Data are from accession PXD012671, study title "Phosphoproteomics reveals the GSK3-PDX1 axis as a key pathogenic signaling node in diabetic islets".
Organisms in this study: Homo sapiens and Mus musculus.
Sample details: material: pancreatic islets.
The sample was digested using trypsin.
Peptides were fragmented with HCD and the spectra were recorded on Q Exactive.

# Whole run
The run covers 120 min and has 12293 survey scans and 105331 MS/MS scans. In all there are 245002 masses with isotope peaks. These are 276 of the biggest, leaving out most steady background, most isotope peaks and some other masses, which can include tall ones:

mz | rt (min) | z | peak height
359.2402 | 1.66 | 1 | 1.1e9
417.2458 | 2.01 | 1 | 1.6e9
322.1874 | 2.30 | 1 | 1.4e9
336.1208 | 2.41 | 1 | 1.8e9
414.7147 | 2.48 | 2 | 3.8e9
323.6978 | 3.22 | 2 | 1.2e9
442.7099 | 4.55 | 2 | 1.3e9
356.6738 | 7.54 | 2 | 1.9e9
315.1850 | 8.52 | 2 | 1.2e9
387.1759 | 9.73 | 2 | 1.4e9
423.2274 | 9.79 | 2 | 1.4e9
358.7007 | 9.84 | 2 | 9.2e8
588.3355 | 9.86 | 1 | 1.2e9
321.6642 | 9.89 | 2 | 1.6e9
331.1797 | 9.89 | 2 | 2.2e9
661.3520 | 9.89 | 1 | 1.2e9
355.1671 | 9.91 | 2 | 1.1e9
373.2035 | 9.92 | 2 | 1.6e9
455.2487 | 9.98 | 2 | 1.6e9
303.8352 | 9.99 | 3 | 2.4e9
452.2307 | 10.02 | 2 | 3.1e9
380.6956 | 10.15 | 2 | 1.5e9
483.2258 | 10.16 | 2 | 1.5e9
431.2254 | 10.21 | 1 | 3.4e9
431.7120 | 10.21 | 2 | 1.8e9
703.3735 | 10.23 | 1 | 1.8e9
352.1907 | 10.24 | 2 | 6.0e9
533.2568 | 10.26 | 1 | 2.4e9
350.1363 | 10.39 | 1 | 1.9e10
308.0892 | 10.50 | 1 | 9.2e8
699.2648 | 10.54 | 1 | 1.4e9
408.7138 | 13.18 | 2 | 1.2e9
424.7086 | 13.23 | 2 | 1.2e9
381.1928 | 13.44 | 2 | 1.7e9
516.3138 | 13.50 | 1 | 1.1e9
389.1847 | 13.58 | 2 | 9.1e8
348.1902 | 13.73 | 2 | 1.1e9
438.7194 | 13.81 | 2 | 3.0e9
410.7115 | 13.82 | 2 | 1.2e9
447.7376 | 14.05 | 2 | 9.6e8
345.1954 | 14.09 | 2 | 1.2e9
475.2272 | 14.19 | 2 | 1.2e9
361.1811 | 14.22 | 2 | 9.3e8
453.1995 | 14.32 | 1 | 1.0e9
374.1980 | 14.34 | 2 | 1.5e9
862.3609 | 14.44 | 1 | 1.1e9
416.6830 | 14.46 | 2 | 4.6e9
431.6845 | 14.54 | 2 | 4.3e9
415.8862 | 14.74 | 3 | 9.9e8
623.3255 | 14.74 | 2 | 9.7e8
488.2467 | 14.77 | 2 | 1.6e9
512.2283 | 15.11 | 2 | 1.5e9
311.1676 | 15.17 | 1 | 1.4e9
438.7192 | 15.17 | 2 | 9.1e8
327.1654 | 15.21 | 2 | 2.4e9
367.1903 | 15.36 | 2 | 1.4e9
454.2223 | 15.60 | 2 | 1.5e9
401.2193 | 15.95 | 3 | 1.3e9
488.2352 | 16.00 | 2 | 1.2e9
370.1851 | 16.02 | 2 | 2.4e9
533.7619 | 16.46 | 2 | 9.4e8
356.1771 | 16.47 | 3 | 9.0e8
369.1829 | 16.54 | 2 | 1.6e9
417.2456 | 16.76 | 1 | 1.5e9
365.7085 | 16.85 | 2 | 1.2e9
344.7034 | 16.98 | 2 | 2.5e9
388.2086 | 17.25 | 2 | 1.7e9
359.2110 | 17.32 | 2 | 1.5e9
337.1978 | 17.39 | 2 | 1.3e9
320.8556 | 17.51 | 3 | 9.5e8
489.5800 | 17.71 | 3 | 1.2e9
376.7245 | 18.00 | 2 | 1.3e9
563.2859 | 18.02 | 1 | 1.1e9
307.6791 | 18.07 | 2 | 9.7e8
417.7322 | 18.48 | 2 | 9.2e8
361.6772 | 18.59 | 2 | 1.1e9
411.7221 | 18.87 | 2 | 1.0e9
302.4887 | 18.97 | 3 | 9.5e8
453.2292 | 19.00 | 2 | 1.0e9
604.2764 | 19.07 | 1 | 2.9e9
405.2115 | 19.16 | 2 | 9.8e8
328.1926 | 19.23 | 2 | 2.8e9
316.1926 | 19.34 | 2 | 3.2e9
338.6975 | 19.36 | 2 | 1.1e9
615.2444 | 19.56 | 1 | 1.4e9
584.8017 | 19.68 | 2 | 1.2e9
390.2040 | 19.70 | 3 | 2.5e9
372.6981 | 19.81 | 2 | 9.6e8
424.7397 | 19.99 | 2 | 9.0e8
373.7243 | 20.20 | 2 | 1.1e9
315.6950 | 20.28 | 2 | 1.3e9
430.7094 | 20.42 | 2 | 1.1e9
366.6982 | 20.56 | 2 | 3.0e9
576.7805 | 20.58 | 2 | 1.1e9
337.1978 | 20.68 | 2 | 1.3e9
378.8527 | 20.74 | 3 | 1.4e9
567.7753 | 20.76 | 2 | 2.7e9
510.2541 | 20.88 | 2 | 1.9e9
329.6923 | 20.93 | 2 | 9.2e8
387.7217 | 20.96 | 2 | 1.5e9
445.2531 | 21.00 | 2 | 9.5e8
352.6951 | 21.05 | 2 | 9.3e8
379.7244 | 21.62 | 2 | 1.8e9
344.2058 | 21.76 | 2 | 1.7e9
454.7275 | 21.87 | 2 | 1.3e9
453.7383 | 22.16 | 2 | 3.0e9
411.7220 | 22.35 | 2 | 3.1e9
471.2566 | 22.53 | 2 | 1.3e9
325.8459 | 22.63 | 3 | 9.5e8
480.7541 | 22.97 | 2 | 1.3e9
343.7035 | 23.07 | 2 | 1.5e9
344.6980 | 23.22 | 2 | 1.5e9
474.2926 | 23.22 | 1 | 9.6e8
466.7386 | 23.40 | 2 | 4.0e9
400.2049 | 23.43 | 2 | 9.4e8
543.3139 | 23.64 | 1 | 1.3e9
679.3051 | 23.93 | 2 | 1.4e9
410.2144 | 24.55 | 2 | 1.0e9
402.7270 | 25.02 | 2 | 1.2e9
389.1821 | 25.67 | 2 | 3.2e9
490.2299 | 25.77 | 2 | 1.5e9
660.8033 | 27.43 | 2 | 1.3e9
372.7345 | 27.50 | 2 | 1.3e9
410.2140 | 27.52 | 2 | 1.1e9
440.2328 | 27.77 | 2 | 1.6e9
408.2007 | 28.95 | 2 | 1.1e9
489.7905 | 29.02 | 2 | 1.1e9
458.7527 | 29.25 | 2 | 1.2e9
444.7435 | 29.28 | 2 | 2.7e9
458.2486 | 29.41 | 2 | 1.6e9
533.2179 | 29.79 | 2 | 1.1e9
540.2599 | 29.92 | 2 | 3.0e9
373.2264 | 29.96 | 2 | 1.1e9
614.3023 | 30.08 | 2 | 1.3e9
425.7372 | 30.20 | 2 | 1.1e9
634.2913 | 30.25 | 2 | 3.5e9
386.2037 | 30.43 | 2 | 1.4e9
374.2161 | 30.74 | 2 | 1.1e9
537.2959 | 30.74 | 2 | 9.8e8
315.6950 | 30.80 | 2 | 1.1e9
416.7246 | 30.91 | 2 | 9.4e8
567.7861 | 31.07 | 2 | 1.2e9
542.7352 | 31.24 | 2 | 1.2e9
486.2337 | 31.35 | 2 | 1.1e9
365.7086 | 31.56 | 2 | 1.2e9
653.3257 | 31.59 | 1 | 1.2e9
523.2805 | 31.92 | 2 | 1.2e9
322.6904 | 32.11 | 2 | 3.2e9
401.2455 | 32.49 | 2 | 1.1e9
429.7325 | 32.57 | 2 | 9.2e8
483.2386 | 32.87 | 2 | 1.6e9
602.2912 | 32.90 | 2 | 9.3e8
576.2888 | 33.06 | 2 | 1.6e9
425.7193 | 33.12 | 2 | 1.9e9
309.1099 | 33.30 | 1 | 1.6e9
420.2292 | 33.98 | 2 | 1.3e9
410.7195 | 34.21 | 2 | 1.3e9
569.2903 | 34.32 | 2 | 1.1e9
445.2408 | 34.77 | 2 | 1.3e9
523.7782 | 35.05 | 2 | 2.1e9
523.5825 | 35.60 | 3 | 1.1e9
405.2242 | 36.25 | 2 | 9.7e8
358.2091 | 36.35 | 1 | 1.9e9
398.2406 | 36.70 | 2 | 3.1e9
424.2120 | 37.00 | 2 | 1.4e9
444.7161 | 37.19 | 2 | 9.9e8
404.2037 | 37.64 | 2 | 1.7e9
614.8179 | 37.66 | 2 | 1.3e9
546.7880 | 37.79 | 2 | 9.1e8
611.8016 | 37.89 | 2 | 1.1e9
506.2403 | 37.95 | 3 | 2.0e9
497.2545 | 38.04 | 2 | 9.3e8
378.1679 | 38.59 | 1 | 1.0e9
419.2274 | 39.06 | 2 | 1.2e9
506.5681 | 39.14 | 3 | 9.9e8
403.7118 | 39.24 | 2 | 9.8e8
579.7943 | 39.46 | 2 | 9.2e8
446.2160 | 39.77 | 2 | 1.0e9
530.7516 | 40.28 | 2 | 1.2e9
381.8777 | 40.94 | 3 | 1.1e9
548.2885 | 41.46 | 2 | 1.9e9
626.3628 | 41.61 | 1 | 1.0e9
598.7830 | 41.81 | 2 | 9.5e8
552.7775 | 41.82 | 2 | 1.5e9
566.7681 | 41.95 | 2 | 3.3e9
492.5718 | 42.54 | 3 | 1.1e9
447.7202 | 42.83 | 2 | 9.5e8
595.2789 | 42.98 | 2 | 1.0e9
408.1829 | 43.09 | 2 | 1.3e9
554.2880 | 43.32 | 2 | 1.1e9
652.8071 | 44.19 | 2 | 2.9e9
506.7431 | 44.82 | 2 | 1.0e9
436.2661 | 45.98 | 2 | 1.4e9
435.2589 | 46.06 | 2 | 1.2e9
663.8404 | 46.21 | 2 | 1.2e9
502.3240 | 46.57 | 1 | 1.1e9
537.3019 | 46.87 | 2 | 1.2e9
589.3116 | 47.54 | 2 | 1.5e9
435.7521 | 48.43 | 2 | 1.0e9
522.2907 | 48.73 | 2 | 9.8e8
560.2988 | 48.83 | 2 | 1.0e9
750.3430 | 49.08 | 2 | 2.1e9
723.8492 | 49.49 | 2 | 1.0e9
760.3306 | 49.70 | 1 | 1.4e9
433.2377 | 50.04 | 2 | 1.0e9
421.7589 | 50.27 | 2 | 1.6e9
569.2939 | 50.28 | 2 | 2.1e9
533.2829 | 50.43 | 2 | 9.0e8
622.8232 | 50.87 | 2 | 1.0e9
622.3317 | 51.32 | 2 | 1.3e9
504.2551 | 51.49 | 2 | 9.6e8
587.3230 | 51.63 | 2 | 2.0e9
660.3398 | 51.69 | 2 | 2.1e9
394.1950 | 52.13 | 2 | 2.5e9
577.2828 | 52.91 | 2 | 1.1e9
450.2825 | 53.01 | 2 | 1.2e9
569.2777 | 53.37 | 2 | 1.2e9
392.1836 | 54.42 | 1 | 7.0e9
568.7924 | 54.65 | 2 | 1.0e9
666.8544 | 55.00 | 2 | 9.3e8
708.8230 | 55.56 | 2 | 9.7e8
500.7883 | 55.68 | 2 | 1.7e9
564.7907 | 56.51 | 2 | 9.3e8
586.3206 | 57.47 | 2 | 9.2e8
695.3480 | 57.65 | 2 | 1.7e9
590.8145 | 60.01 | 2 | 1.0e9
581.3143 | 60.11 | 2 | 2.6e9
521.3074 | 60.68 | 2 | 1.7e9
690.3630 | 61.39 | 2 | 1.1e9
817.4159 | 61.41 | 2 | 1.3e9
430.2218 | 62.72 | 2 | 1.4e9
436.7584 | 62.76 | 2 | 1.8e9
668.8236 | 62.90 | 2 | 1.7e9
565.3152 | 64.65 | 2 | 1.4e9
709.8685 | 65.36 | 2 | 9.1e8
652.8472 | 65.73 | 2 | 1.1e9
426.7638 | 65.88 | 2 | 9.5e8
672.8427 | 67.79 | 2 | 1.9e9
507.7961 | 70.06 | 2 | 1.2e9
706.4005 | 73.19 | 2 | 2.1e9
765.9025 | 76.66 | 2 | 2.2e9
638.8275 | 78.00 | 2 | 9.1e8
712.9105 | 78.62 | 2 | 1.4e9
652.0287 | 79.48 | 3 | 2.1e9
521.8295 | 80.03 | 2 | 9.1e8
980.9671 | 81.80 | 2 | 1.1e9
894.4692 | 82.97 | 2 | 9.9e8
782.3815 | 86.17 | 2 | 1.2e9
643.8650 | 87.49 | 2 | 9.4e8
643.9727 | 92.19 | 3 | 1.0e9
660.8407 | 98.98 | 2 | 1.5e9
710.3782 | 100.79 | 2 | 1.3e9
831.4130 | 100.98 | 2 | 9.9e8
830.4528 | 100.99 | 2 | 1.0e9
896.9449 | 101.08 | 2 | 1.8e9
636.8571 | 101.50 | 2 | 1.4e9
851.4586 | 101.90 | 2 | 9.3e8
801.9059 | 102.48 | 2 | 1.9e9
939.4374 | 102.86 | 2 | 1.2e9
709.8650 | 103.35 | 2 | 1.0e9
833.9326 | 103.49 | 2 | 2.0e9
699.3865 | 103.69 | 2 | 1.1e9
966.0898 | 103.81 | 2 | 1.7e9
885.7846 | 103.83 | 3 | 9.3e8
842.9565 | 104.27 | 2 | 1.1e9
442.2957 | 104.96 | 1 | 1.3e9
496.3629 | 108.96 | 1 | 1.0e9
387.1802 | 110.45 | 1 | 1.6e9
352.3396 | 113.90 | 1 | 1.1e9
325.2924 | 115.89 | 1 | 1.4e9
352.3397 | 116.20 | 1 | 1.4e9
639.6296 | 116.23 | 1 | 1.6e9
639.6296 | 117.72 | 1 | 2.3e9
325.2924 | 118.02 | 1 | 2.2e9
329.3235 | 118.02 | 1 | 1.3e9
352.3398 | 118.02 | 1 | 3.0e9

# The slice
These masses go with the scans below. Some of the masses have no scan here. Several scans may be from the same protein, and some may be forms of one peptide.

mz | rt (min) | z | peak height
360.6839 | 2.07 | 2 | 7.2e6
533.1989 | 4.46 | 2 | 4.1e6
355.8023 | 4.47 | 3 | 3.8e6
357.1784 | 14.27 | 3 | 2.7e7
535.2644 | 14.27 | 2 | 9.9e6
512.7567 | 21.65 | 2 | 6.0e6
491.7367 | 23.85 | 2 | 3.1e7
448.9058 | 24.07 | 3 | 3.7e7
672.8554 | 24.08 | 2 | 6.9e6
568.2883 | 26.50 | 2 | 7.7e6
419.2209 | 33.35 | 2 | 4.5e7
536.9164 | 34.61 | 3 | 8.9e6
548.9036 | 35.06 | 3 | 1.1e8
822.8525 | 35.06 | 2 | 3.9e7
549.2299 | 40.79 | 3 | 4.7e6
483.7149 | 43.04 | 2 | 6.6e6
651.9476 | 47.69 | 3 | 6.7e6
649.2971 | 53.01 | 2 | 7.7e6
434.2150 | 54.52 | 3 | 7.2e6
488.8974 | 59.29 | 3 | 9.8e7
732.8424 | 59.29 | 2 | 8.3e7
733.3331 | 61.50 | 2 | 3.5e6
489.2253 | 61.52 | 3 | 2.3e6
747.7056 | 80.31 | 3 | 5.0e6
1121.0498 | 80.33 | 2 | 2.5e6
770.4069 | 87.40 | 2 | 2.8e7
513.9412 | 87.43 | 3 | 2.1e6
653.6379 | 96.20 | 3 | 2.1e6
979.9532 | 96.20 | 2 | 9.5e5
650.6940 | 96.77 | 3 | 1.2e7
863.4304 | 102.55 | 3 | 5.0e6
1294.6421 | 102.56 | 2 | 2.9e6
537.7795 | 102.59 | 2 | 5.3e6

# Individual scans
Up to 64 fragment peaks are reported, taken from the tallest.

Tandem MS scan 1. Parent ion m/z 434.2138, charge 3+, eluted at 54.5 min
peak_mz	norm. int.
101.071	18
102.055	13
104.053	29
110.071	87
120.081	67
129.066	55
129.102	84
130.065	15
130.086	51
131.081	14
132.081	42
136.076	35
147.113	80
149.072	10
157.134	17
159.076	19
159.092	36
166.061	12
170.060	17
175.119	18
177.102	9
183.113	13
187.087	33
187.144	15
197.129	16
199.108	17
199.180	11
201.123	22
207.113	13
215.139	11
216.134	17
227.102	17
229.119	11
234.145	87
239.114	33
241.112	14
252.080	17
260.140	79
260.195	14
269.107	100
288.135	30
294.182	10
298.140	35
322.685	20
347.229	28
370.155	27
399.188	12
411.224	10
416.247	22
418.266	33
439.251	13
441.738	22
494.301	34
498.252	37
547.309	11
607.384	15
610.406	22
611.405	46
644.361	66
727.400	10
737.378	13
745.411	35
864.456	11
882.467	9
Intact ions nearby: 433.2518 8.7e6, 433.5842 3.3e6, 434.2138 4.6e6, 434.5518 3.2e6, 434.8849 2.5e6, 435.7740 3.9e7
Fragment annotation:
147.113 y1
234.145 y2
347.229 y3
418.266 y4
547.309 y5
644.361 y6
322.685 y6 2+
745.411 y7
882.467 y8
441.738 y8 2+
288.135 b2
129.102 y1-H2O
130.086 y1-NH3
216.134 y2-H2O
201.123 y4-NH3 2+
727.400 y7-H2O
864.456 y8-H2O
498.252 y9-H2O 2+
260.140 a2
199.108 int TP
227.102 int PE
239.114 int HT
241.112 int MH-CO
269.107 int MH
298.140 int PEA
370.155 int MHT
399.188 int TPEA
411.224 int PEAL
102.055 immonium E
104.053 immonium M
110.071 immonium H
159.092 immonium W
Suggested sequence: TWMHTPEALSK
Confidence in the match: highly likely
Source protein: PTB domain-containing engulfment adapter protein 1 (GULP1, Q9UBP9)

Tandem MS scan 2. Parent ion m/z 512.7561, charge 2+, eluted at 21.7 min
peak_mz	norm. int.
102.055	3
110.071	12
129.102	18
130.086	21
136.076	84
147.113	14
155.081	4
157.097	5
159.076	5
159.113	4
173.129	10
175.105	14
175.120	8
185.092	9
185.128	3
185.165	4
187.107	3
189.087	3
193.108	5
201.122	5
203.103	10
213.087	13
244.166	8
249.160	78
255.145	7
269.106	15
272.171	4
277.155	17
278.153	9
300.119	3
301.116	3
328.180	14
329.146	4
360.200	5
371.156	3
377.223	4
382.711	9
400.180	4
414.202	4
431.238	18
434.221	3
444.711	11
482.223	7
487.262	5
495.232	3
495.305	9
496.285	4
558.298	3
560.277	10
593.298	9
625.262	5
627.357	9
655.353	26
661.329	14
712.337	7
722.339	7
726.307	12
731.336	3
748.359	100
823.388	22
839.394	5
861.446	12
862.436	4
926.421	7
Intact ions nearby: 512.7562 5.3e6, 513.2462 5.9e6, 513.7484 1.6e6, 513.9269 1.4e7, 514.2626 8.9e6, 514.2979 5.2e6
Fragment annotation:
175.120 y1
360.200 y3
431.238 y4
560.277 y5
661.329 y6
748.359 y7
861.446 y8
277.155 b2
722.339 b7
731.336 y7-NH3
249.160 a2
173.129 int LS-CO
189.087 int ST
201.122 int LS
102.055 immonium E
136.076 immonium Y
Suggested sequence: YLSTEAGQR
Confidence in the match: almost certain
Source protein: Leucine-rich repeat and calponin homology domain-containing protein 4 (LRCH4, O75427)

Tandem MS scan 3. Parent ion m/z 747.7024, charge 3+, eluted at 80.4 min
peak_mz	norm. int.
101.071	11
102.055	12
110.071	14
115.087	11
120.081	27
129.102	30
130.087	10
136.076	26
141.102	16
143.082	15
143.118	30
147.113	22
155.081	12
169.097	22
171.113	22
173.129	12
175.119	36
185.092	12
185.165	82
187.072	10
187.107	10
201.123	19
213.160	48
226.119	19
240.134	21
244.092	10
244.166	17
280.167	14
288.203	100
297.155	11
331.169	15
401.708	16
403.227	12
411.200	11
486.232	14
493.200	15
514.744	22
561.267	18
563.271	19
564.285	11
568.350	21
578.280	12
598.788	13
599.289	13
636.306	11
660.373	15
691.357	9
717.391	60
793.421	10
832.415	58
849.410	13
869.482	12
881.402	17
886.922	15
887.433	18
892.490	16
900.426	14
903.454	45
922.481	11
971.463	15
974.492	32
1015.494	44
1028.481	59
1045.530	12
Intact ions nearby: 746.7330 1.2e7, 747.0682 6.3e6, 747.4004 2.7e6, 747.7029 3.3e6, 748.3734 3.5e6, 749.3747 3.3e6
Fragment annotation:
175.119 y1
288.203 y2
403.227 y3
660.373 y6
717.391 y7
832.415 y8
903.454 y9
974.492 y10
1045.530 y11
561.267 b6
900.426 b11
971.463 b12
1028.481 b13
226.119 int AGP
240.134 int PAA
244.092 int GGE
297.155 int AAGP
411.200 int PGGGAA
102.055 immonium E
120.081 immonium F
Suggested sequence: FGLGGEPGGGAAGPAAAADGGTVDLR
Confidence in the match: almost certain
Source protein: Golgi-resident adenosine 3',5'-bisphosphate 3'-phosphatase (BPNT2, Q9NX62)

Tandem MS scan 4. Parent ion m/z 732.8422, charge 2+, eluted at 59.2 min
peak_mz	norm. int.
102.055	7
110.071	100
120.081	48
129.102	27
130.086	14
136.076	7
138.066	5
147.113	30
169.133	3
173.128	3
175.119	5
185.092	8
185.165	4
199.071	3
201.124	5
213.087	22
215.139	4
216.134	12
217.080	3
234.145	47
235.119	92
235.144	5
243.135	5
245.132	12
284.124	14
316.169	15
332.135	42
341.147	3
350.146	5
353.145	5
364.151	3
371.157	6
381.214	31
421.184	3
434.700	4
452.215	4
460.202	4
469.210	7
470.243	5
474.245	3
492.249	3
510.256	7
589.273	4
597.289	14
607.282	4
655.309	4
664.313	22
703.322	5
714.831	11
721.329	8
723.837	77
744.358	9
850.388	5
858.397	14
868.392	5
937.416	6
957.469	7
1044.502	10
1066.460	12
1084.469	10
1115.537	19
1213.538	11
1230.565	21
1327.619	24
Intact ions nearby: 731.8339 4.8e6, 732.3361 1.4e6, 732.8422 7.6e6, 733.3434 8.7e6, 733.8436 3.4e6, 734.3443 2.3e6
Fragment annotation:
147.113 y1
234.145 y2
381.214 y3
510.256 y4
597.289 y5
744.358 y6
858.397 y7
957.469 y8
1044.502 y9
1115.537 y10
1230.565 y11
1327.619 y12
664.313 y12 2+
235.119 b2
350.146 b3
421.184 b4
607.282 b6
721.329 b7
868.392 b8
434.700 b8 2+
1084.469 b10
129.102 y1-H2O
130.086 y1-NH3
216.134 y2-H2O
492.249 y4-H2O
655.309 y12-H2O 2+
332.135 b3-H2O
589.273 b6-H2O
703.322 b7-H2O
850.388 b8-H2O
937.416 b9-H2O
469.210 b9-H2O 2+
1066.460 b10-H2O
1213.538 b11-H2O
723.837 parent-H2O 2+
185.092 int PD-CO
199.071 int SE-H2O
213.087 int PD
217.080 int SE
284.124 int PDA
364.151 int FSE
371.157 int PDAS
102.055 immonium E
110.071 immonium H
120.081 immonium F
Suggested sequence: HPDASVNFSEFSK
Confidence in the match: almost certain
Source protein: High mobility group protein B1 (HMGB1, P09429)

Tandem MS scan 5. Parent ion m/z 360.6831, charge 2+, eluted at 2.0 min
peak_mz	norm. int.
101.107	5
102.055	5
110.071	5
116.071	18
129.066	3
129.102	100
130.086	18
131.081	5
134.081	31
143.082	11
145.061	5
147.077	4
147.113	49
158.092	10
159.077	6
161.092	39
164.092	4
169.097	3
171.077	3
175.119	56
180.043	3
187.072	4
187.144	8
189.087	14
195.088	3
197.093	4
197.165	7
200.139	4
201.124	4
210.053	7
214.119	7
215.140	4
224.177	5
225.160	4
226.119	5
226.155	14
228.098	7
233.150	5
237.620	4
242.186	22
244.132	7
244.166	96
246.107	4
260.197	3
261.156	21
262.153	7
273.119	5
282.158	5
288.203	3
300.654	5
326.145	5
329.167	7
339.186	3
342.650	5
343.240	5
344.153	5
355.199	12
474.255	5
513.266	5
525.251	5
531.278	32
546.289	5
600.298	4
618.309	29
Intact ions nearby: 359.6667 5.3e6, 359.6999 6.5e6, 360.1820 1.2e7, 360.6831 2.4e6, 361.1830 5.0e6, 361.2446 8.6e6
Fragment annotation:
147.113 y1
244.166 y2
474.255 y4
531.278 y5
618.309 y6
189.087 b2
246.107 b3
129.102 y1-H2O
130.086 y1-NH3
226.155 y2-H2O
355.199 y3-H2O
513.266 y5-H2O
600.298 y6-H2O
300.654 y6-H2O 2+
171.077 b2-H2O
228.098 b3-H2O
161.092 a2
131.081 int GT-CO
145.061 int SG
159.077 int GT
101.107 immonium K
102.055 immonium E
Suggested sequence: TSGTEPK at M+1
Confidence in the match: almost certain
Source protein: Phosphopentomutase (PGM2, Q96G03) (or a close relative)

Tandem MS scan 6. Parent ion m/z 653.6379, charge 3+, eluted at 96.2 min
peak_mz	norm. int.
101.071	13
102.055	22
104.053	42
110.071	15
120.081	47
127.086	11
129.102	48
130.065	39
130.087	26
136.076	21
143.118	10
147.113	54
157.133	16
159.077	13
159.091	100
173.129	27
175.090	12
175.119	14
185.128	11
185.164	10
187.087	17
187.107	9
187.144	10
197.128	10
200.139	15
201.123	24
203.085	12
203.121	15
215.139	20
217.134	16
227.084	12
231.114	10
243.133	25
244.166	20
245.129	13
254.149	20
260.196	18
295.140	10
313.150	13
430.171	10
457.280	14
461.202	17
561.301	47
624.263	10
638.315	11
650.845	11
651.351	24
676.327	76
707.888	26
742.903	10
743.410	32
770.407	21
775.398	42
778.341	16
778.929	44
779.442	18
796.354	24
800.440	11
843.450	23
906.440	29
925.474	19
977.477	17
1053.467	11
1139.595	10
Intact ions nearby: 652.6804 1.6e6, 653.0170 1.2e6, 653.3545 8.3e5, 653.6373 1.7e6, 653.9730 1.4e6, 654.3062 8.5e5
Fragment annotation:
147.113 y1
561.301 y6
676.327 y7
775.398 y8
906.440 y9
977.477 y10
245.129 b2
461.202 b4
624.263 b5
796.354 b7
1053.467 b9
129.102 y1-H2O
130.087 y1-NH3
778.341 b7-H2O
217.134 a2
175.090 int AM-CO
203.085 int AM
102.055 immonium E
104.053 immonium M
120.081 immonium F
136.076 immonium Y
159.091 immonium W
Suggested sequence: PFSEYTAWAMVDGGSNVK
Confidence in the match: almost certain
Source protein: Golgi-resident adenosine 3',5'-bisphosphate 3'-phosphatase (BPNT2, Q9NX62)

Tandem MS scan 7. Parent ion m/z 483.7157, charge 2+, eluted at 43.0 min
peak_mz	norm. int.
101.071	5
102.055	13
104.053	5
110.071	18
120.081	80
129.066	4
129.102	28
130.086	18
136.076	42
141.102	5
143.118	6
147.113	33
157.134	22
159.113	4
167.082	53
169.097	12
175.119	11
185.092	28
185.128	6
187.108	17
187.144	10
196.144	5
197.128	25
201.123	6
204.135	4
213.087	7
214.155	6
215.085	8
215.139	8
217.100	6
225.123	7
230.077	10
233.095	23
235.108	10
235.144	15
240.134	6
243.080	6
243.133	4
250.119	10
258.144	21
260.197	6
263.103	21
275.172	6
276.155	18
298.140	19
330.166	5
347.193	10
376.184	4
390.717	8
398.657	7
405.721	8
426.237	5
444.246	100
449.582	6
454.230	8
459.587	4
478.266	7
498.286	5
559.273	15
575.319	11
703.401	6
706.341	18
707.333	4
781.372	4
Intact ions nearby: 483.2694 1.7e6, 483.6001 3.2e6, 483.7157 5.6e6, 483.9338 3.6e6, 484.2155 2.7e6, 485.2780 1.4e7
Fragment annotation:
147.113 y1
276.155 y2
347.193 y3
444.246 y4
559.273 y5
706.341 y6
129.102 y1-H2O
130.086 y1-NH3
258.144 y2-H2O
330.166 y3-NH3
426.237 y4-H2O
243.080 b2-H2O
102.055 a1
233.095 a2
141.102 int PA-CO
169.097 int PA
185.092 int DP-CO
213.087 int DP
235.108 int FD-CO
263.103 int FD
298.140 int PAE
104.053 immonium M
120.081 immonium F
Suggested sequence: EMFDPAEK
Confidence in the match: almost certain
Source protein: Caspase-6 (CASP6, P55212)

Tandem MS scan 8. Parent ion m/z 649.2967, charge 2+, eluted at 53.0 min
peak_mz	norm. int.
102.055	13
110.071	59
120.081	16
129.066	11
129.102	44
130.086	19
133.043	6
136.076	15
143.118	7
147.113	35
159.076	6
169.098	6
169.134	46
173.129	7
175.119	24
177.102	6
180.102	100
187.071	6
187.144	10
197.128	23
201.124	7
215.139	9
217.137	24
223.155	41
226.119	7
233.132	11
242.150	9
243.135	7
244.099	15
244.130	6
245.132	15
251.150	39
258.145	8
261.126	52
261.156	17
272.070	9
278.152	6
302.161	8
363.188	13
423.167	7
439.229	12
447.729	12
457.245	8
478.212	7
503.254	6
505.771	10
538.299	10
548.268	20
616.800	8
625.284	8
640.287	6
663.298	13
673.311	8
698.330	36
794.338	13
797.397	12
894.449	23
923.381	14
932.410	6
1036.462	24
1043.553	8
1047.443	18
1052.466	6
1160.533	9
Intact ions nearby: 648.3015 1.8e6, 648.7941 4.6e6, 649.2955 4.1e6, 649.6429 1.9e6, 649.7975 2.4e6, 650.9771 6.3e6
Fragment annotation:
147.113 y1
363.188 y3
478.212 y4
625.284 y5
1047.443 y8
1160.533 y9
251.150 b2
673.311 b5
129.102 y1-H2O
130.086 y1-NH3
258.145 y2-H2O
223.155 a2
640.287 parent-H2O 2+
423.167 int C[Carbamidomethyl]YV
102.055 immonium E
110.071 immonium H
120.081 immonium F
133.043 immonium C(cam)
136.076 immonium Y
Suggested sequence: HLC[Carbamidomethyl]YVFDSEK
Confidence in the match: highly likely
Source protein: PTB domain-containing engulfment adapter protein 1 (GULP1, Q9UBP9)
Apparently also in the isolation window: LM[Oxidation]IEMDGTENK [z=2] - b2 261.126, y2 261.156, b4 503.254, y5 548.268, y6 663.298, y7 794.338, y8 923.381, y9 1036.462

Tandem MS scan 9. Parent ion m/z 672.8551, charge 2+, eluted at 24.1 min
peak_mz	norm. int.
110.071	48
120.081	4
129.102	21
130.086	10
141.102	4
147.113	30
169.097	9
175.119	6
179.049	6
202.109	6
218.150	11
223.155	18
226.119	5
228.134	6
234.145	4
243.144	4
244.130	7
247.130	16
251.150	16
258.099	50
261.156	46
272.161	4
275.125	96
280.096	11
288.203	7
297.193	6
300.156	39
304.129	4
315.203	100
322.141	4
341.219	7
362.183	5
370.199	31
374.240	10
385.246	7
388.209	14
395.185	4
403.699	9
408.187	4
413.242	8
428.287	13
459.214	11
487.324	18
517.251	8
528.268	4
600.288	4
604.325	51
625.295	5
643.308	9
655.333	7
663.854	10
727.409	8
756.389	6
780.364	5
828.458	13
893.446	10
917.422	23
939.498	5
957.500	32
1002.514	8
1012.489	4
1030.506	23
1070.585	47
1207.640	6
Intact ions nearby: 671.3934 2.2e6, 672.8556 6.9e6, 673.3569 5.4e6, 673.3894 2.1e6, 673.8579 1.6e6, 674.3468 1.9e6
Fragment annotation:
147.113 y1
218.150 y2
315.203 y3
428.287 y4
727.409 y8
828.458 y9
957.500 y10
1070.585 y11
1207.640 y12
604.325 y12 2+
275.125 b2
388.209 b3
517.251 b4
395.185 b8 2+
917.422 b9
459.214 b9 2+
1030.506 b10
129.102 y1-H2O
130.086 y1-NH3
297.193 y3-H2O
370.199 b3-H2O
600.288 b5-H2O
1012.489 b10-H2O
247.130 a2
1002.514 a10
663.854 parent-H2O 2+
141.102 int PA-CO
169.097 int PA
223.155 int HI-CO
251.150 int HI
110.071 immonium H
Suggested sequence: HHIETGGGQLPAK
Confidence in the match: almost certain
Source protein: Stalled ribosome sensor GCN1 (GCN1, Q92616)

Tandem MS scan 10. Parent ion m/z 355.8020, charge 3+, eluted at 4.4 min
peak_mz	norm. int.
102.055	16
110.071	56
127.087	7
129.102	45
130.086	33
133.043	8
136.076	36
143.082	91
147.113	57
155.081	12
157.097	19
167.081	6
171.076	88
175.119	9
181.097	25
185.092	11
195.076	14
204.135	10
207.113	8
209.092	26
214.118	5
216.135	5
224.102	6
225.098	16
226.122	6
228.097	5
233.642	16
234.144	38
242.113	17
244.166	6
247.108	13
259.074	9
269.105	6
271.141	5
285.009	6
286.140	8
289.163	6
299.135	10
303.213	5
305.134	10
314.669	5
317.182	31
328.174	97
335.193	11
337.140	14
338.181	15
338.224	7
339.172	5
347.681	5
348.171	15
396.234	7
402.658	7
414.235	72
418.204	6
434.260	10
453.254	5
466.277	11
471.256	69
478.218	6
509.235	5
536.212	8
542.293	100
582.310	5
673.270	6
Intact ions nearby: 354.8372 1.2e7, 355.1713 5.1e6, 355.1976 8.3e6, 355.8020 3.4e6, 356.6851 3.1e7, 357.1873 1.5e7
Fragment annotation:
147.113 y1
536.212 y4
673.270 y5
337.140 y5 2+
402.658 y6 2+
129.102 y1-H2O
130.086 y1-NH3
133.043 a1
110.071 immonium H
Suggested sequence: C[Carbamidomethyl]TMHC[Carbamidomethyl]NDK
Confidence in the match: highly likely
Source protein: Protein FAM136A (FAM136A, Q96C01)

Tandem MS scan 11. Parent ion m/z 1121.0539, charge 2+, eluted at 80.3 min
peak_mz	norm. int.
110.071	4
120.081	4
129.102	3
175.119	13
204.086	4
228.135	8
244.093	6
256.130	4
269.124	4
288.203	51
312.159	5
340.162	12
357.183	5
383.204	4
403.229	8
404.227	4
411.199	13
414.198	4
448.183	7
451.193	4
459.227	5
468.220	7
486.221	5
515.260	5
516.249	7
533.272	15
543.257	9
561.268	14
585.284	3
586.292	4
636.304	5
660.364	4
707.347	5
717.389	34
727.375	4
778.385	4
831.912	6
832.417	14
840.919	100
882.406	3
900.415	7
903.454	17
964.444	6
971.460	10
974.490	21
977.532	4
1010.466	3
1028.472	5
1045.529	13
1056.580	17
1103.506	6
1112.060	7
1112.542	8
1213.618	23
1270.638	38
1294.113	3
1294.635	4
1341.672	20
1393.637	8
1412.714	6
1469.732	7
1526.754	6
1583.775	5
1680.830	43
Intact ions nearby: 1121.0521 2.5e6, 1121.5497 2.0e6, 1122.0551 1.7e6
The same neutral mass as scan 3, at another charge and at about the same time. Shared peaks include that scan's y2, y3, y6, y7, y8, y9, y10 and y11.
Fragment annotation:
175.119 y1
288.203 y2
403.229 y3
660.364 y6
717.389 y7
832.417 y8
903.454 y9
974.490 y10
1045.529 y11
1213.618 y13
1270.638 y14
1341.672 y15
1412.714 y16
1469.732 y17
1526.754 y18
1583.775 y19
1680.830 y20
840.919 y20 2+
561.268 b6
900.415 b11
971.460 b12
1028.472 b13
831.912 y20-H2O 2+
543.257 b6-H2O
882.406 b11-H2O
1010.466 b13-H2O
533.272 a6
1112.542 parent-NH3 2+
228.135 int GLG
244.093 int GGE
269.124 int PGGG
340.162 int PGGGA
411.199 int PGGGAA
120.081 immonium F
Suggested sequence: FGLGGEPGGGAAGPAAAADGGTVDLR
Confidence in the match: almost certain
Source protein: Golgi-resident adenosine 3',5'-bisphosphate 3'-phosphatase (BPNT2, Q9NX62)

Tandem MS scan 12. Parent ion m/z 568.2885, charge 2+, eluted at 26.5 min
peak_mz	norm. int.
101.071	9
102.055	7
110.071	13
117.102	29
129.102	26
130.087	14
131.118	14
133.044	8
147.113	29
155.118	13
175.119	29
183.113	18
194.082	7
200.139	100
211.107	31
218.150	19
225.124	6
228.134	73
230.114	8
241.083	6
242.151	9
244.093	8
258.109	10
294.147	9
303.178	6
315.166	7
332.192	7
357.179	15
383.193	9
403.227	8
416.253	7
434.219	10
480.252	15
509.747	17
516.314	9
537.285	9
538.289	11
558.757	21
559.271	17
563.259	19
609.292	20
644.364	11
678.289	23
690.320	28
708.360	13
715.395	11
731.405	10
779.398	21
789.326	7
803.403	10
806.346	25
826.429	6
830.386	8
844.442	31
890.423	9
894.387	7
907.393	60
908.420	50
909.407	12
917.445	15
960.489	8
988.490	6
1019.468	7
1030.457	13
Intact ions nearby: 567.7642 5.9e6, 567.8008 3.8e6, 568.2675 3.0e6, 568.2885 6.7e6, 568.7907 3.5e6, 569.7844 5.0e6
Fragment annotation:
147.113 y1
480.252 y4
609.292 y5
708.360 y6
779.398 y7
228.134 b2
357.179 b3
129.102 y1-H2O
130.087 y1-NH3
416.253 y4-CH4SO
644.364 y6-CH4SO
715.395 y7-CH4SO
844.442 y8-CH4SO
890.423 y8-H2O
1019.468 y9-NH3
509.747 y9-H2O 2+
211.107 b2-NH3
200.139 a2
101.071 immonium Q
102.055 immonium E
Suggested sequence: VQEAVESM[Oxidation]VK
Confidence in the match: almost certain
Source protein: Protein FAM136A (FAM136A, Q96C01)

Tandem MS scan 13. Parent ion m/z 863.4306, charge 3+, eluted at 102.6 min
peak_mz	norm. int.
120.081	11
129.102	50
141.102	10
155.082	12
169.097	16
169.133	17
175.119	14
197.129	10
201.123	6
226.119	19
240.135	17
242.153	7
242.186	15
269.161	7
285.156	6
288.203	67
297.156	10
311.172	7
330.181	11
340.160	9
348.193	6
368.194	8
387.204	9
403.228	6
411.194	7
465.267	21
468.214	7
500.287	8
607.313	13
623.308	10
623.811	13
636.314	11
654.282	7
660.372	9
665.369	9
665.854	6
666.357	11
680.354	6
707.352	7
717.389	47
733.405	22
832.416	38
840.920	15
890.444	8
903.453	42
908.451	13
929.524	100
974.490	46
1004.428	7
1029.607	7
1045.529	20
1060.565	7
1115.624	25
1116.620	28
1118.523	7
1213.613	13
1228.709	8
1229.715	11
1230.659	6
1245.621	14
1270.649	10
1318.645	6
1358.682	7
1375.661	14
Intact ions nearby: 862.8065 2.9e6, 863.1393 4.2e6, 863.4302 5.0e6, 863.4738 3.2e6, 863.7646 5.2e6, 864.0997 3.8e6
Relative to scan 11, this peptide measures about 347.18 Da heavier. Recurring here: scan 11's y7, y8, y9, y10, y11, y13, y14 and y20 2+. Shifted by that mass: scan 11's b6 to 908.451 (b9 here), b12 to 1318.645 (b15 here), b13 to 1375.661 (b16 here).
Fragment annotation:
175.119 y1
288.203 y2
403.228 y3
660.372 y6
717.389 y7
832.416 y8
903.453 y9
974.490 y10
1045.529 y11
1213.613 y13
607.313 y13 2+
1270.649 y14
840.920 y20 2+
348.193 b3
665.369 b6
908.451 b9
1318.645 b15
1375.661 b16
330.181 b3-H2O
890.444 b9-H2O
141.102 int PA-CO
155.082 int PG
169.097 int PA
201.123 int SL
226.119 int AGP
240.135 int PAA
285.156 int GLGG
297.156 int AAGP
311.172 int PAAA
340.160 int PGGGA
120.081 immonium F
Suggested sequence: FSLFGLGGEPGGGAAGPAAAADGGTVDLR
Confidence in the match: almost certain
Source protein: Golgi-resident adenosine 3',5'-bisphosphate 3'-phosphatase (BPNT2, Q9NX62)

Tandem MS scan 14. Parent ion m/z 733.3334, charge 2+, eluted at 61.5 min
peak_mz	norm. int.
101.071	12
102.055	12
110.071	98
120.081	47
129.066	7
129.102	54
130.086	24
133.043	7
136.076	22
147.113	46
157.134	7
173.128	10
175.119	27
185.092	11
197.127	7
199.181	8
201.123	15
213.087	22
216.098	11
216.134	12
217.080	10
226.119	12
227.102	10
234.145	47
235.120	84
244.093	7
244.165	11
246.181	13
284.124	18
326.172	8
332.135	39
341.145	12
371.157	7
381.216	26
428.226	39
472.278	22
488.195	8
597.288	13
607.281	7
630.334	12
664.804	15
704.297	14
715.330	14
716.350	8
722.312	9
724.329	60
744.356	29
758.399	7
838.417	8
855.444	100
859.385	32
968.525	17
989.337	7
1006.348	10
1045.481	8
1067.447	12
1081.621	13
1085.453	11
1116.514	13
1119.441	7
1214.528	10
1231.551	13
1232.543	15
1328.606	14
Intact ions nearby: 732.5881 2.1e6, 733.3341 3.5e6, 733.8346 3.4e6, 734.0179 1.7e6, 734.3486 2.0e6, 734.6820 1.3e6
Compared with scan 4, this peptide measures about 0.98 Da heavier. Shared peaks include scan 4's b2, b6, y1, y2, y3, y5 and y6. Moved by the same mass: that scan's b7 to 722.312, b10 to 1085.453, y7 to 859.385, y9 to 1045.481, y10 to 1116.514.
Fragment annotation:
147.113 y1
234.145 y2
381.216 y3
597.288 y5
744.356 y6
859.385 y7
1045.481 y9
1116.514 y10
1231.551 y11
1328.606 y12
664.804 y12 2+
235.120 b2
607.281 b6
722.312 b7
1085.453 b10
129.102 y1-H2O
130.086 y1-NH3
216.134 y2-H2O
332.135 b3-H2O
704.297 b7-H2O
1067.447 b10-H2O
1214.528 b11-H2O
724.329 parent-H2O 2+
185.092 int PD-CO
213.087 int PD
217.080 int SE
284.124 int PDA
371.157 int PDAS
102.055 immonium E
110.071 immonium H
120.081 immonium F
Suggested sequence: HPDASVN[Deamidated]FSEFSK
Confidence in the match: almost certain
Source protein: High mobility group protein B1 (HMGB1, P09429)

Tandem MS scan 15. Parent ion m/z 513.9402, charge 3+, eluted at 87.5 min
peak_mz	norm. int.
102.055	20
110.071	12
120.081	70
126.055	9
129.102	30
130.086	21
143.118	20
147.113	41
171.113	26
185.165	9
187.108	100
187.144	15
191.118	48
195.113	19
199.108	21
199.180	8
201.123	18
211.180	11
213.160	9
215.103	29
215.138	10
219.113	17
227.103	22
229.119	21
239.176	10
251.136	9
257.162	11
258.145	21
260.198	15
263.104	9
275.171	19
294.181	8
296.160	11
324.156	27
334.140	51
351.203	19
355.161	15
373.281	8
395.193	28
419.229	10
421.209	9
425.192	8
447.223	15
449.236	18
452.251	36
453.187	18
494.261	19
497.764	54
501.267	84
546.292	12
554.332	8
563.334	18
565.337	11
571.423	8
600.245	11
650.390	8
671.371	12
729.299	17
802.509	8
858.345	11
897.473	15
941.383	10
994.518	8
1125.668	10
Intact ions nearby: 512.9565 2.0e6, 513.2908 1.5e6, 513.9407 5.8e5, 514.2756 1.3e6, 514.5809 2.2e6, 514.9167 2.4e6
Fragment annotation:
147.113 y1
275.171 y2
501.267 y4
251.136 y4 2+
671.371 y6
897.473 y8
449.236 y8 2+
994.518 y9
497.764 y9 2+
219.113 b2
334.140 b3
447.223 b4
546.292 b5
129.102 y1-H2O
130.086 y1-NH3
257.162 y2-H2O
258.145 y2-NH3
191.118 a2
419.229 a4
294.181 int VPP
324.156 int PPE
355.161 int PEQ
395.193 int PPEA
494.261 int PPEAV
102.055 immonium E
120.081 immonium F
Suggested sequence: AFDLVPPEAVPEQK
Confidence in the match: almost certain
Source protein: Phosphopentomutase (PGM2, Q96G03)

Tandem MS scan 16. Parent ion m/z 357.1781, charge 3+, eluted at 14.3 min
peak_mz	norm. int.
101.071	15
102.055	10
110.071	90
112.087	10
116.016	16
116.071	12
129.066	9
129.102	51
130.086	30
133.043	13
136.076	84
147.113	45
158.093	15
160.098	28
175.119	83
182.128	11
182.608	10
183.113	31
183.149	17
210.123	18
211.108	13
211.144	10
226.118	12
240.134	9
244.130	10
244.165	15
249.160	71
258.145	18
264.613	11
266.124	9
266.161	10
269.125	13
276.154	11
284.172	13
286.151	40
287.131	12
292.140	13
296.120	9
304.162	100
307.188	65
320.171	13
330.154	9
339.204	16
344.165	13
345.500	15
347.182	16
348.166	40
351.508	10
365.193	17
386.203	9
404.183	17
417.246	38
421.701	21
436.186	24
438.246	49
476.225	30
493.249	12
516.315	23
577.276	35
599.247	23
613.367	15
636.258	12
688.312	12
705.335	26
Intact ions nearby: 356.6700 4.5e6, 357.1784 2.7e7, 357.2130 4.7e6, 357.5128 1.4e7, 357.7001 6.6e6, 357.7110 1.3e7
Fragment annotation:
175.119 y1
304.162 y2
417.246 y3
577.276 y4
705.335 y5
421.701 y6 2+
365.193 b3
493.249 b4
158.093 y1-NH3
286.151 y2-H2O
688.312 y5-NH3
344.165 y5-H2O 2+
210.123 b2-H2O
211.108 b2-NH3
347.182 b3-H2O
348.166 b3-NH3
476.225 b4-NH3
636.258 b5-NH3
101.071 a1
266.124 int HQ
102.055 immonium E
110.071 immonium H
112.087 immonium R-NH3
133.043 immonium C(cam)
Suggested sequence: QVHQC[Carbamidomethyl]IER
Confidence in the match: almost certain
Source protein: Protein FAM136A (FAM136A, Q96C01)

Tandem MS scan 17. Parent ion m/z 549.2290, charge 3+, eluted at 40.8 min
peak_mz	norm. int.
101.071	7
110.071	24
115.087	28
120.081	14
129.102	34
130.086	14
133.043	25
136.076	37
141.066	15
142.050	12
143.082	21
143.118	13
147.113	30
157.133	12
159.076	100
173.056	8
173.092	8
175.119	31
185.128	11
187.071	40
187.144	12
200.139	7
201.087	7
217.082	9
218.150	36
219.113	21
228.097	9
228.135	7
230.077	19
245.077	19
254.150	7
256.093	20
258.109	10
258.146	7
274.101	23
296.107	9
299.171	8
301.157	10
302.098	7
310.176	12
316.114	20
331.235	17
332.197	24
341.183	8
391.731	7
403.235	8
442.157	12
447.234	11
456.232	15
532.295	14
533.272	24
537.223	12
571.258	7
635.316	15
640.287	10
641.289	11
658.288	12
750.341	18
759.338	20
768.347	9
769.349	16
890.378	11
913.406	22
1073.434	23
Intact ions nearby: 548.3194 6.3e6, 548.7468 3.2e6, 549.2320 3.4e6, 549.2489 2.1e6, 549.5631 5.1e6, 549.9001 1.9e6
Fragment annotation:
147.113 y1
310.176 y2
447.234 y3
635.316 y5
750.341 y6
913.406 y7
1073.434 y8
537.223 y8 2+
187.071 b2
302.098 b3
129.102 y1-H2O
130.086 y1-NH3
442.157 b5-H2O
159.076 a2
274.101 a3
110.071 immonium H
133.043 immonium C(cam)
136.076 immonium Y
Suggested sequence: N[Deamidated]ADGTIC[Carbamidomethyl]YDSTHYK
Confidence in the match: highly likely
Source protein: Aldo-keto reductase family 1 member A1 (AKR1A1, P14550)

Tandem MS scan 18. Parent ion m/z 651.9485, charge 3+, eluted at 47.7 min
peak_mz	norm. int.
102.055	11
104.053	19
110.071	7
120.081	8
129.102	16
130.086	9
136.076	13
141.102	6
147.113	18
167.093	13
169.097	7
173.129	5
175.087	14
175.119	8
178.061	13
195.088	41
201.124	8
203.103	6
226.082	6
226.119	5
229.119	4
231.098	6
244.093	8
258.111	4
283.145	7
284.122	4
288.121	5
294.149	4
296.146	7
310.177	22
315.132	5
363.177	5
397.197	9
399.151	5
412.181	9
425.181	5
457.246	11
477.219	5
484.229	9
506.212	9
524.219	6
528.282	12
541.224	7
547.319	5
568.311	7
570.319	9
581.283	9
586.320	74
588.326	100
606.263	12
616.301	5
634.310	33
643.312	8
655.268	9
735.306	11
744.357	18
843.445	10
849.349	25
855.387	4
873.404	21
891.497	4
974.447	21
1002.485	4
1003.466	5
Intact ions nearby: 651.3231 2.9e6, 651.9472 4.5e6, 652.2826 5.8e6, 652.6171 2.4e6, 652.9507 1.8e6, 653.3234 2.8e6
Fragment annotation:
147.113 y1
310.177 y2
457.246 y3
528.282 y4
643.312 y5
744.357 y6
873.404 y7
974.447 y8
195.088 b2
363.177 b4
477.219 b6
606.263 b7
735.306 b8
849.349 b9
425.181 b9 2+
541.224 b11 2+
129.102 y1-H2O
130.086 y1-NH3
855.387 y7-H2O
167.093 a2
226.082 int GGE-H2O
226.119 int PAG
244.093 int GGE
288.121 int TDA
315.132 int AGGE
412.181 int PAGGE
102.055 immonium E
104.053 immonium M
110.071 immonium H
120.081 immonium F
136.076 immonium Y
Suggested sequence: GHPAGGEENMTETDAFYK
Confidence in the match: almost certain
Source protein: Caspase-6 (CASP6, P55212)

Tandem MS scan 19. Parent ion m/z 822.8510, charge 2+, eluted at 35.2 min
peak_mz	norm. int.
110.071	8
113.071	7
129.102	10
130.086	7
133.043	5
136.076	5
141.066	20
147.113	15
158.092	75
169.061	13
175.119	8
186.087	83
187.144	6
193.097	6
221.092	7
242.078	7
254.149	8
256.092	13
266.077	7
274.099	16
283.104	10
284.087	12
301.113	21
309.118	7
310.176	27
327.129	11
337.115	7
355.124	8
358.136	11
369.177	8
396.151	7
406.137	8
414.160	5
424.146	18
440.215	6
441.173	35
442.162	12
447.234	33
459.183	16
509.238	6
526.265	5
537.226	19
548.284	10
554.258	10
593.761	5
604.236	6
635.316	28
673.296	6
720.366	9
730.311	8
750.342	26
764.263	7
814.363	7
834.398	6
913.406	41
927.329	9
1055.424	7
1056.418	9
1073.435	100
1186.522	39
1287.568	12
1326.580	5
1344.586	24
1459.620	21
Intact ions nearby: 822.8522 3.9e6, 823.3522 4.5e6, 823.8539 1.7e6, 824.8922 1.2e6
Relative to scan 17, the neutral mass is about 0.98 Da lighter. The peaks in common include scan 17's y1, y2, y3, y5, y6, y7, y8 and y8 2+. Shifted by that mass: scan 17's b2 to 186.087, b3 to 301.113.
Fragment annotation:
147.113 y1
310.176 y2
447.234 y3
548.284 y4
635.316 y5
750.342 y6
913.406 y7
1073.435 y8
537.226 y8 2+
1186.522 y9
593.761 y9 2+
1287.568 y10
1344.586 y11
1459.620 y12
730.311 y12 2+
186.087 b2
301.113 b3
358.136 b4
459.183 b5
129.102 y1-H2O
130.086 y1-NH3
1055.424 y8-H2O
1056.418 y8-NH3
1326.580 y11-H2O
169.061 b2-NH3
283.104 b3-H2O
284.087 b3-NH3
441.173 b5-H2O
554.258 b6-H2O
158.092 a2
110.071 immonium H
133.043 immonium C(cam)
136.076 immonium Y
Suggested sequence: NADGTIC[Carbamidomethyl]YDSTHYK
Confidence in the match: almost certain
Source protein: Aldo-keto reductase family 1 member A1 (AKR1A1, P14550)

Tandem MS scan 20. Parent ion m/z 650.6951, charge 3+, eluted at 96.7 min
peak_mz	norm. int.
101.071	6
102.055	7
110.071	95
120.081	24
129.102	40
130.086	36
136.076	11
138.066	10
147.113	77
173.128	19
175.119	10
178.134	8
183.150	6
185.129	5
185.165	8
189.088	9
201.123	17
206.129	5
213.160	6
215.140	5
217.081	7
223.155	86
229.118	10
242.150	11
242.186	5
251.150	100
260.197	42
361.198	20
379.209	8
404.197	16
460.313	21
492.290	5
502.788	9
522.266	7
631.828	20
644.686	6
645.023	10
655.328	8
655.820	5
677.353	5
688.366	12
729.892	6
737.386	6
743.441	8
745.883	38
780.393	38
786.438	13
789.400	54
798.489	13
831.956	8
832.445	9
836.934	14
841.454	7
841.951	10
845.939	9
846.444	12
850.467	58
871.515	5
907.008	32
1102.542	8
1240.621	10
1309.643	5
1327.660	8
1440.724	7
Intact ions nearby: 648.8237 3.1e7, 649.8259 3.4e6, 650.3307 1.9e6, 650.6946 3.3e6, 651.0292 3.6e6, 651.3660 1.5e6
Fragment annotation:
147.113 y1
260.197 y2
460.313 y4
729.892 y13 2+
786.438 y14 2+
850.467 y15 2+
907.008 y16 2+
251.150 b2
379.209 b3
492.290 b4
502.788 b9 2+
631.828 b11 2+
688.366 b12 2+
745.883 b13 2+
789.400 b14 2+
845.939 b15 2+
129.102 y1-H2O
130.086 y1-NH3
242.186 y2-H2O
522.266 y9-H2O 2+
841.454 y15-H2O 2+
841.951 y15-NH3 2+
361.198 b3-H2O
780.393 b14-H2O 2+
836.934 b15-H2O 2+
223.155 a2
644.686 parent-H2O 3+
645.023 parent-NH3 3+
173.128 int SL-CO
185.129 int LA
201.123 int SL
229.118 int LD
242.150 int LQ
101.071 immonium Q
102.055 immonium E
110.071 immonium H
846.444 b15 2+ iso1
Suggested sequence: HLQLAIRGDEELDSLIK
Confidence in the match: almost certain
Source protein: Histone H2A.Z (H2AZ1, P0C0S5) (or a close relative)

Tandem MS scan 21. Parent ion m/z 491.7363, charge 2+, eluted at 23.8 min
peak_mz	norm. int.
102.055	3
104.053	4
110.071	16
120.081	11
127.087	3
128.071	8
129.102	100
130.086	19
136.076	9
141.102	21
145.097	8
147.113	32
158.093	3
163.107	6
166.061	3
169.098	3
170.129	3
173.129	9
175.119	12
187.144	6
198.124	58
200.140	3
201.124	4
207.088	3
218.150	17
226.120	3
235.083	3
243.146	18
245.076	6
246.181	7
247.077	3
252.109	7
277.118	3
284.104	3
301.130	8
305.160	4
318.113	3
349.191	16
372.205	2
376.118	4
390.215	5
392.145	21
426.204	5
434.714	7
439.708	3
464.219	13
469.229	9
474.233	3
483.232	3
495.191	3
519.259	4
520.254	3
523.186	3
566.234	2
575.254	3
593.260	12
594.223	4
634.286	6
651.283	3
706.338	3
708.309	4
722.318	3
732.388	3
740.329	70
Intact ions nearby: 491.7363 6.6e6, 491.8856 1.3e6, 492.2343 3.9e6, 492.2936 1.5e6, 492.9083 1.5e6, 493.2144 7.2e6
Fragment annotation:
147.113 y1
218.150 y2
349.191 y3
464.219 y4
593.260 y5
740.329 y6
434.714 y7 2+
243.146 b2
390.215 b3
519.259 b4
634.286 b5
129.102 y1-H2O
130.086 y1-NH3
200.140 y2-H2O
201.124 y2-NH3
575.254 y5-H2O
722.318 y6-H2O
426.204 y7-NH3 2+
226.120 b2-NH3
372.205 b3-H2O
318.113 int DMA
376.118 int EDM
392.145 int FED
523.186 int FEDM
102.055 immonium E
104.053 immonium M
120.081 immonium F
Suggested sequence: [Carbamidomethyl]-GKFEDMAK
Confidence in the match: highly likely
Source protein: High mobility group protein B1 (HMGB1, P09429) (or a close relative)

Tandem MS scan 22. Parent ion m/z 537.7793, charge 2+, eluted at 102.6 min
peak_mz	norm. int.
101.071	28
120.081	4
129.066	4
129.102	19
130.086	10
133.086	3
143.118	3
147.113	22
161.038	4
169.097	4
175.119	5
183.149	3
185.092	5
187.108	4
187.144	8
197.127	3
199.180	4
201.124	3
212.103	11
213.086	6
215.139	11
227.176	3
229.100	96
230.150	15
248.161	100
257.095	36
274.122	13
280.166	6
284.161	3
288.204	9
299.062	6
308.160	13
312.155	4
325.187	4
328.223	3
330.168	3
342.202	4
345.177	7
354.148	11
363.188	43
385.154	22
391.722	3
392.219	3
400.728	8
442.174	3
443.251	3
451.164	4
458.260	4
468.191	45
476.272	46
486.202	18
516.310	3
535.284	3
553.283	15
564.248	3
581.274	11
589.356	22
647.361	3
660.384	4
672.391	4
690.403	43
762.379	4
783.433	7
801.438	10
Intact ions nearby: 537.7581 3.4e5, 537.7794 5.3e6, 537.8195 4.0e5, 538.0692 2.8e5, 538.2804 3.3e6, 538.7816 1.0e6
Fragment annotation:
147.113 y1
248.161 y2
363.188 y3
476.272 y4
589.356 y5
690.403 y6
801.438 y7
274.122 b2
385.154 b3
486.202 b4
129.102 y1-H2O
130.086 y1-NH3
230.150 y2-H2O
345.177 y3-H2O
458.260 y4-H2O
672.391 y6-H2O
783.433 y7-H2O
392.219 y7-H2O 2+
468.191 b4-H2O
581.274 b5-H2O
185.092 int Q[Ammonia-loss]T-CO
187.144 int TL-CO
197.127 int TL-H2O
199.180 int LL-CO
213.086 int Q[Ammonia-loss]T
215.139 int TL
227.176 int LL
312.155 int LDT-H2O
328.223 int TLL
330.168 int LDT
342.202 int LLD
443.251 int TLLD
Suggested sequence: C[Carbamidomethyl]LQ[Ammonia-loss]TLLDTK
Confidence in the match: more likely than not
Source protein: Stalled ribosome sensor GCN1 (GCN1, Q92616), if the peptide is right

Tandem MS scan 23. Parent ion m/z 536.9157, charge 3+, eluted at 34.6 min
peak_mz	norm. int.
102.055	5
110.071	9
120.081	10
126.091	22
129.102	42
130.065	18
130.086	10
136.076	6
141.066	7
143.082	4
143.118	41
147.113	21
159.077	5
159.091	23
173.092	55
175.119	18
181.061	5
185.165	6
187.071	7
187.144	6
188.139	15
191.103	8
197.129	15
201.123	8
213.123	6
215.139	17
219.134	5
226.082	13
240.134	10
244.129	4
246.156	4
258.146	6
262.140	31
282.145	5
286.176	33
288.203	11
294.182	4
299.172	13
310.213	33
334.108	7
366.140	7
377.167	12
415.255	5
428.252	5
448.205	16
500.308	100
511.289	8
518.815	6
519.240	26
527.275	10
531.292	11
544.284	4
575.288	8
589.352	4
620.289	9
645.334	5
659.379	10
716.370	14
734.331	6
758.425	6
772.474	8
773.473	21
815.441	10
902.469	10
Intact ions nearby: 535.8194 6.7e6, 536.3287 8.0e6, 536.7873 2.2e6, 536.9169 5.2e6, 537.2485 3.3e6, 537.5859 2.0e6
Fragment annotation:
147.113 y1
262.140 y2
377.167 y3
448.205 y4
519.240 y5
620.289 y6
734.331 y7
428.252 b4
575.288 b5
129.102 y1-H2O
130.086 y1-NH3
244.129 y2-H2O
511.289 b5-CH4SO
102.055 immonium E
159.091 immonium W
Suggested sequence: KLGEM[Oxidation]WNNTAADDK
Confidence in the match: almost certain
Source protein: High mobility group protein B1 (HMGB1, P09429) (or a close relative)

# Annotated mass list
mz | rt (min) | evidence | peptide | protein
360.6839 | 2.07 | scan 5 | TSGTEPK at M+1 | PGM2 (or a close relative)
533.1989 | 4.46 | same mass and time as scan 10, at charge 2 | C[Carbamidomethyl]TMHC[Carbamidomethyl]NDK | FAM136A
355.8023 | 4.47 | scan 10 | C[Carbamidomethyl]TMHC[Carbamidomethyl]NDK | FAM136A
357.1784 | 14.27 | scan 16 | QVHQC[Carbamidomethyl]IER | FAM136A
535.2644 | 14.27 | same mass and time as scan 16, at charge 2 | QVHQC[Carbamidomethyl]IER | FAM136A
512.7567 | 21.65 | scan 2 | YLSTEAGQR | LRCH4
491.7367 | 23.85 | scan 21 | [Carbamidomethyl]-GKFEDMAK | HMGB1 (or a close relative)
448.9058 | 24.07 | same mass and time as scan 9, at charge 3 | HHIETGGGQLPAK | GCN1
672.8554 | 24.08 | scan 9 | HHIETGGGQLPAK | GCN1
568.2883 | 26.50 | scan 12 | VQEAVESM[Oxidation]VK | FAM136A
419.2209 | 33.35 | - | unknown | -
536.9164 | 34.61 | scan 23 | KLGEM[Oxidation]WNNTAADDK | HMGB1 (or a close relative)
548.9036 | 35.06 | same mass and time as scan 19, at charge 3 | NADGTIC[Carbamidomethyl]YDSTHYK | AKR1A1
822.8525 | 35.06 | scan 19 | NADGTIC[Carbamidomethyl]YDSTHYK | AKR1A1
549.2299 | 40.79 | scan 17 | N[Deamidated]ADGTIC[Carbamidomethyl]YDSTHYK | AKR1A1
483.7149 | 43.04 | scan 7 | EMFDPAEK | CASP6
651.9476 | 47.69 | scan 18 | GHPAGGEENMTETDAFYK | CASP6
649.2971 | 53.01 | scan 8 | HLC[Carbamidomethyl]YVFDSEK | GULP1
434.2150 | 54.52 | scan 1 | TWMHTPEALSK | GULP1
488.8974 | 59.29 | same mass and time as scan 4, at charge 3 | HPDASVNFSEFSK | HMGB1
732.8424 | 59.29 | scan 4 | HPDASVNFSEFSK | HMGB1
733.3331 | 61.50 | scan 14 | HPDASVN[Deamidated]FSEFSK | HMGB1
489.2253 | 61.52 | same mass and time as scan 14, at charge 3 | HPDASVN[Deamidated]FSEFSK | HMGB1
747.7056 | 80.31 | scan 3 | FGLGGEPGGGAAGPAAAADGGTVDLR | BPNT2
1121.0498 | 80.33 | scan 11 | FGLGGEPGGGAAGPAAAADGGTVDLR | BPNT2
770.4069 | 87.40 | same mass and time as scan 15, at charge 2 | AFDLVPPEAVPEQK | PGM2
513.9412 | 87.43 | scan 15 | AFDLVPPEAVPEQK | PGM2
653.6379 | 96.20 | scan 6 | PFSEYTAWAMVDGGSNVK | BPNT2
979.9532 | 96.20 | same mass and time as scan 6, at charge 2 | PFSEYTAWAMVDGGSNVK | BPNT2
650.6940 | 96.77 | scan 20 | HLQLAIRGDEELDSLIK | H2AZ1 (or a close relative)
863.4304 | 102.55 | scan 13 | FSLFGLGGEPGGGAAGPAAAADGGTVDLR | BPNT2
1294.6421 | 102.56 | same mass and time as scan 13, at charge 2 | FSLFGLGGEPGGGAAGPAAAADGGTVDLR | BPNT2
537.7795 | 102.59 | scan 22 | C[Carbamidomethyl]LQ[Ammonia-loss]TLLDTK (uncertain) | GCN1, if the peptide is right

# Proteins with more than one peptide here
- Scans 1 and 8: 2 peptides of PTB domain-containing engulfment adapter protein 1 (GULP1, Q9UBP9). These scans cover residues 12-22 and 123-132 of its 304 residues.
- Scans 3, 6, 11 and 13: 3 peptides of Golgi-resident adenosine 3',5'-bisphosphate 3'-phosphatase (BPNT2, Q9NX62). These scans cover residues 36-64 and 210-227 of its 359 residues.
- Scans 4, 14, 21 and 23: 3 peptides of High mobility group protein B1 (HMGB1, P09429). These scans cover residues 31-43, 58-65 and 128-141 of its 215 residues. 2 of the peptides could also come from a close relative.
- Scans 5 and 15: 2 peptides of Phosphopentomutase (PGM2, Q96G03). These scans cover residues 269-282 and 559-565 of its 612 residues. 1 of the peptides could also come from a close relative.
- Scans 7 and 18: 2 peptides of Caspase-6 (CASP6, P55212). These scans cover residues 10-27 and 29-36 of its 293 residues.
- Scans 10, 12 and 16: 3 peptides of Protein FAM136A (FAM136A, Q96C01). These scans cover residues 9-18, 49-56 and 82-89 of its 138 residues.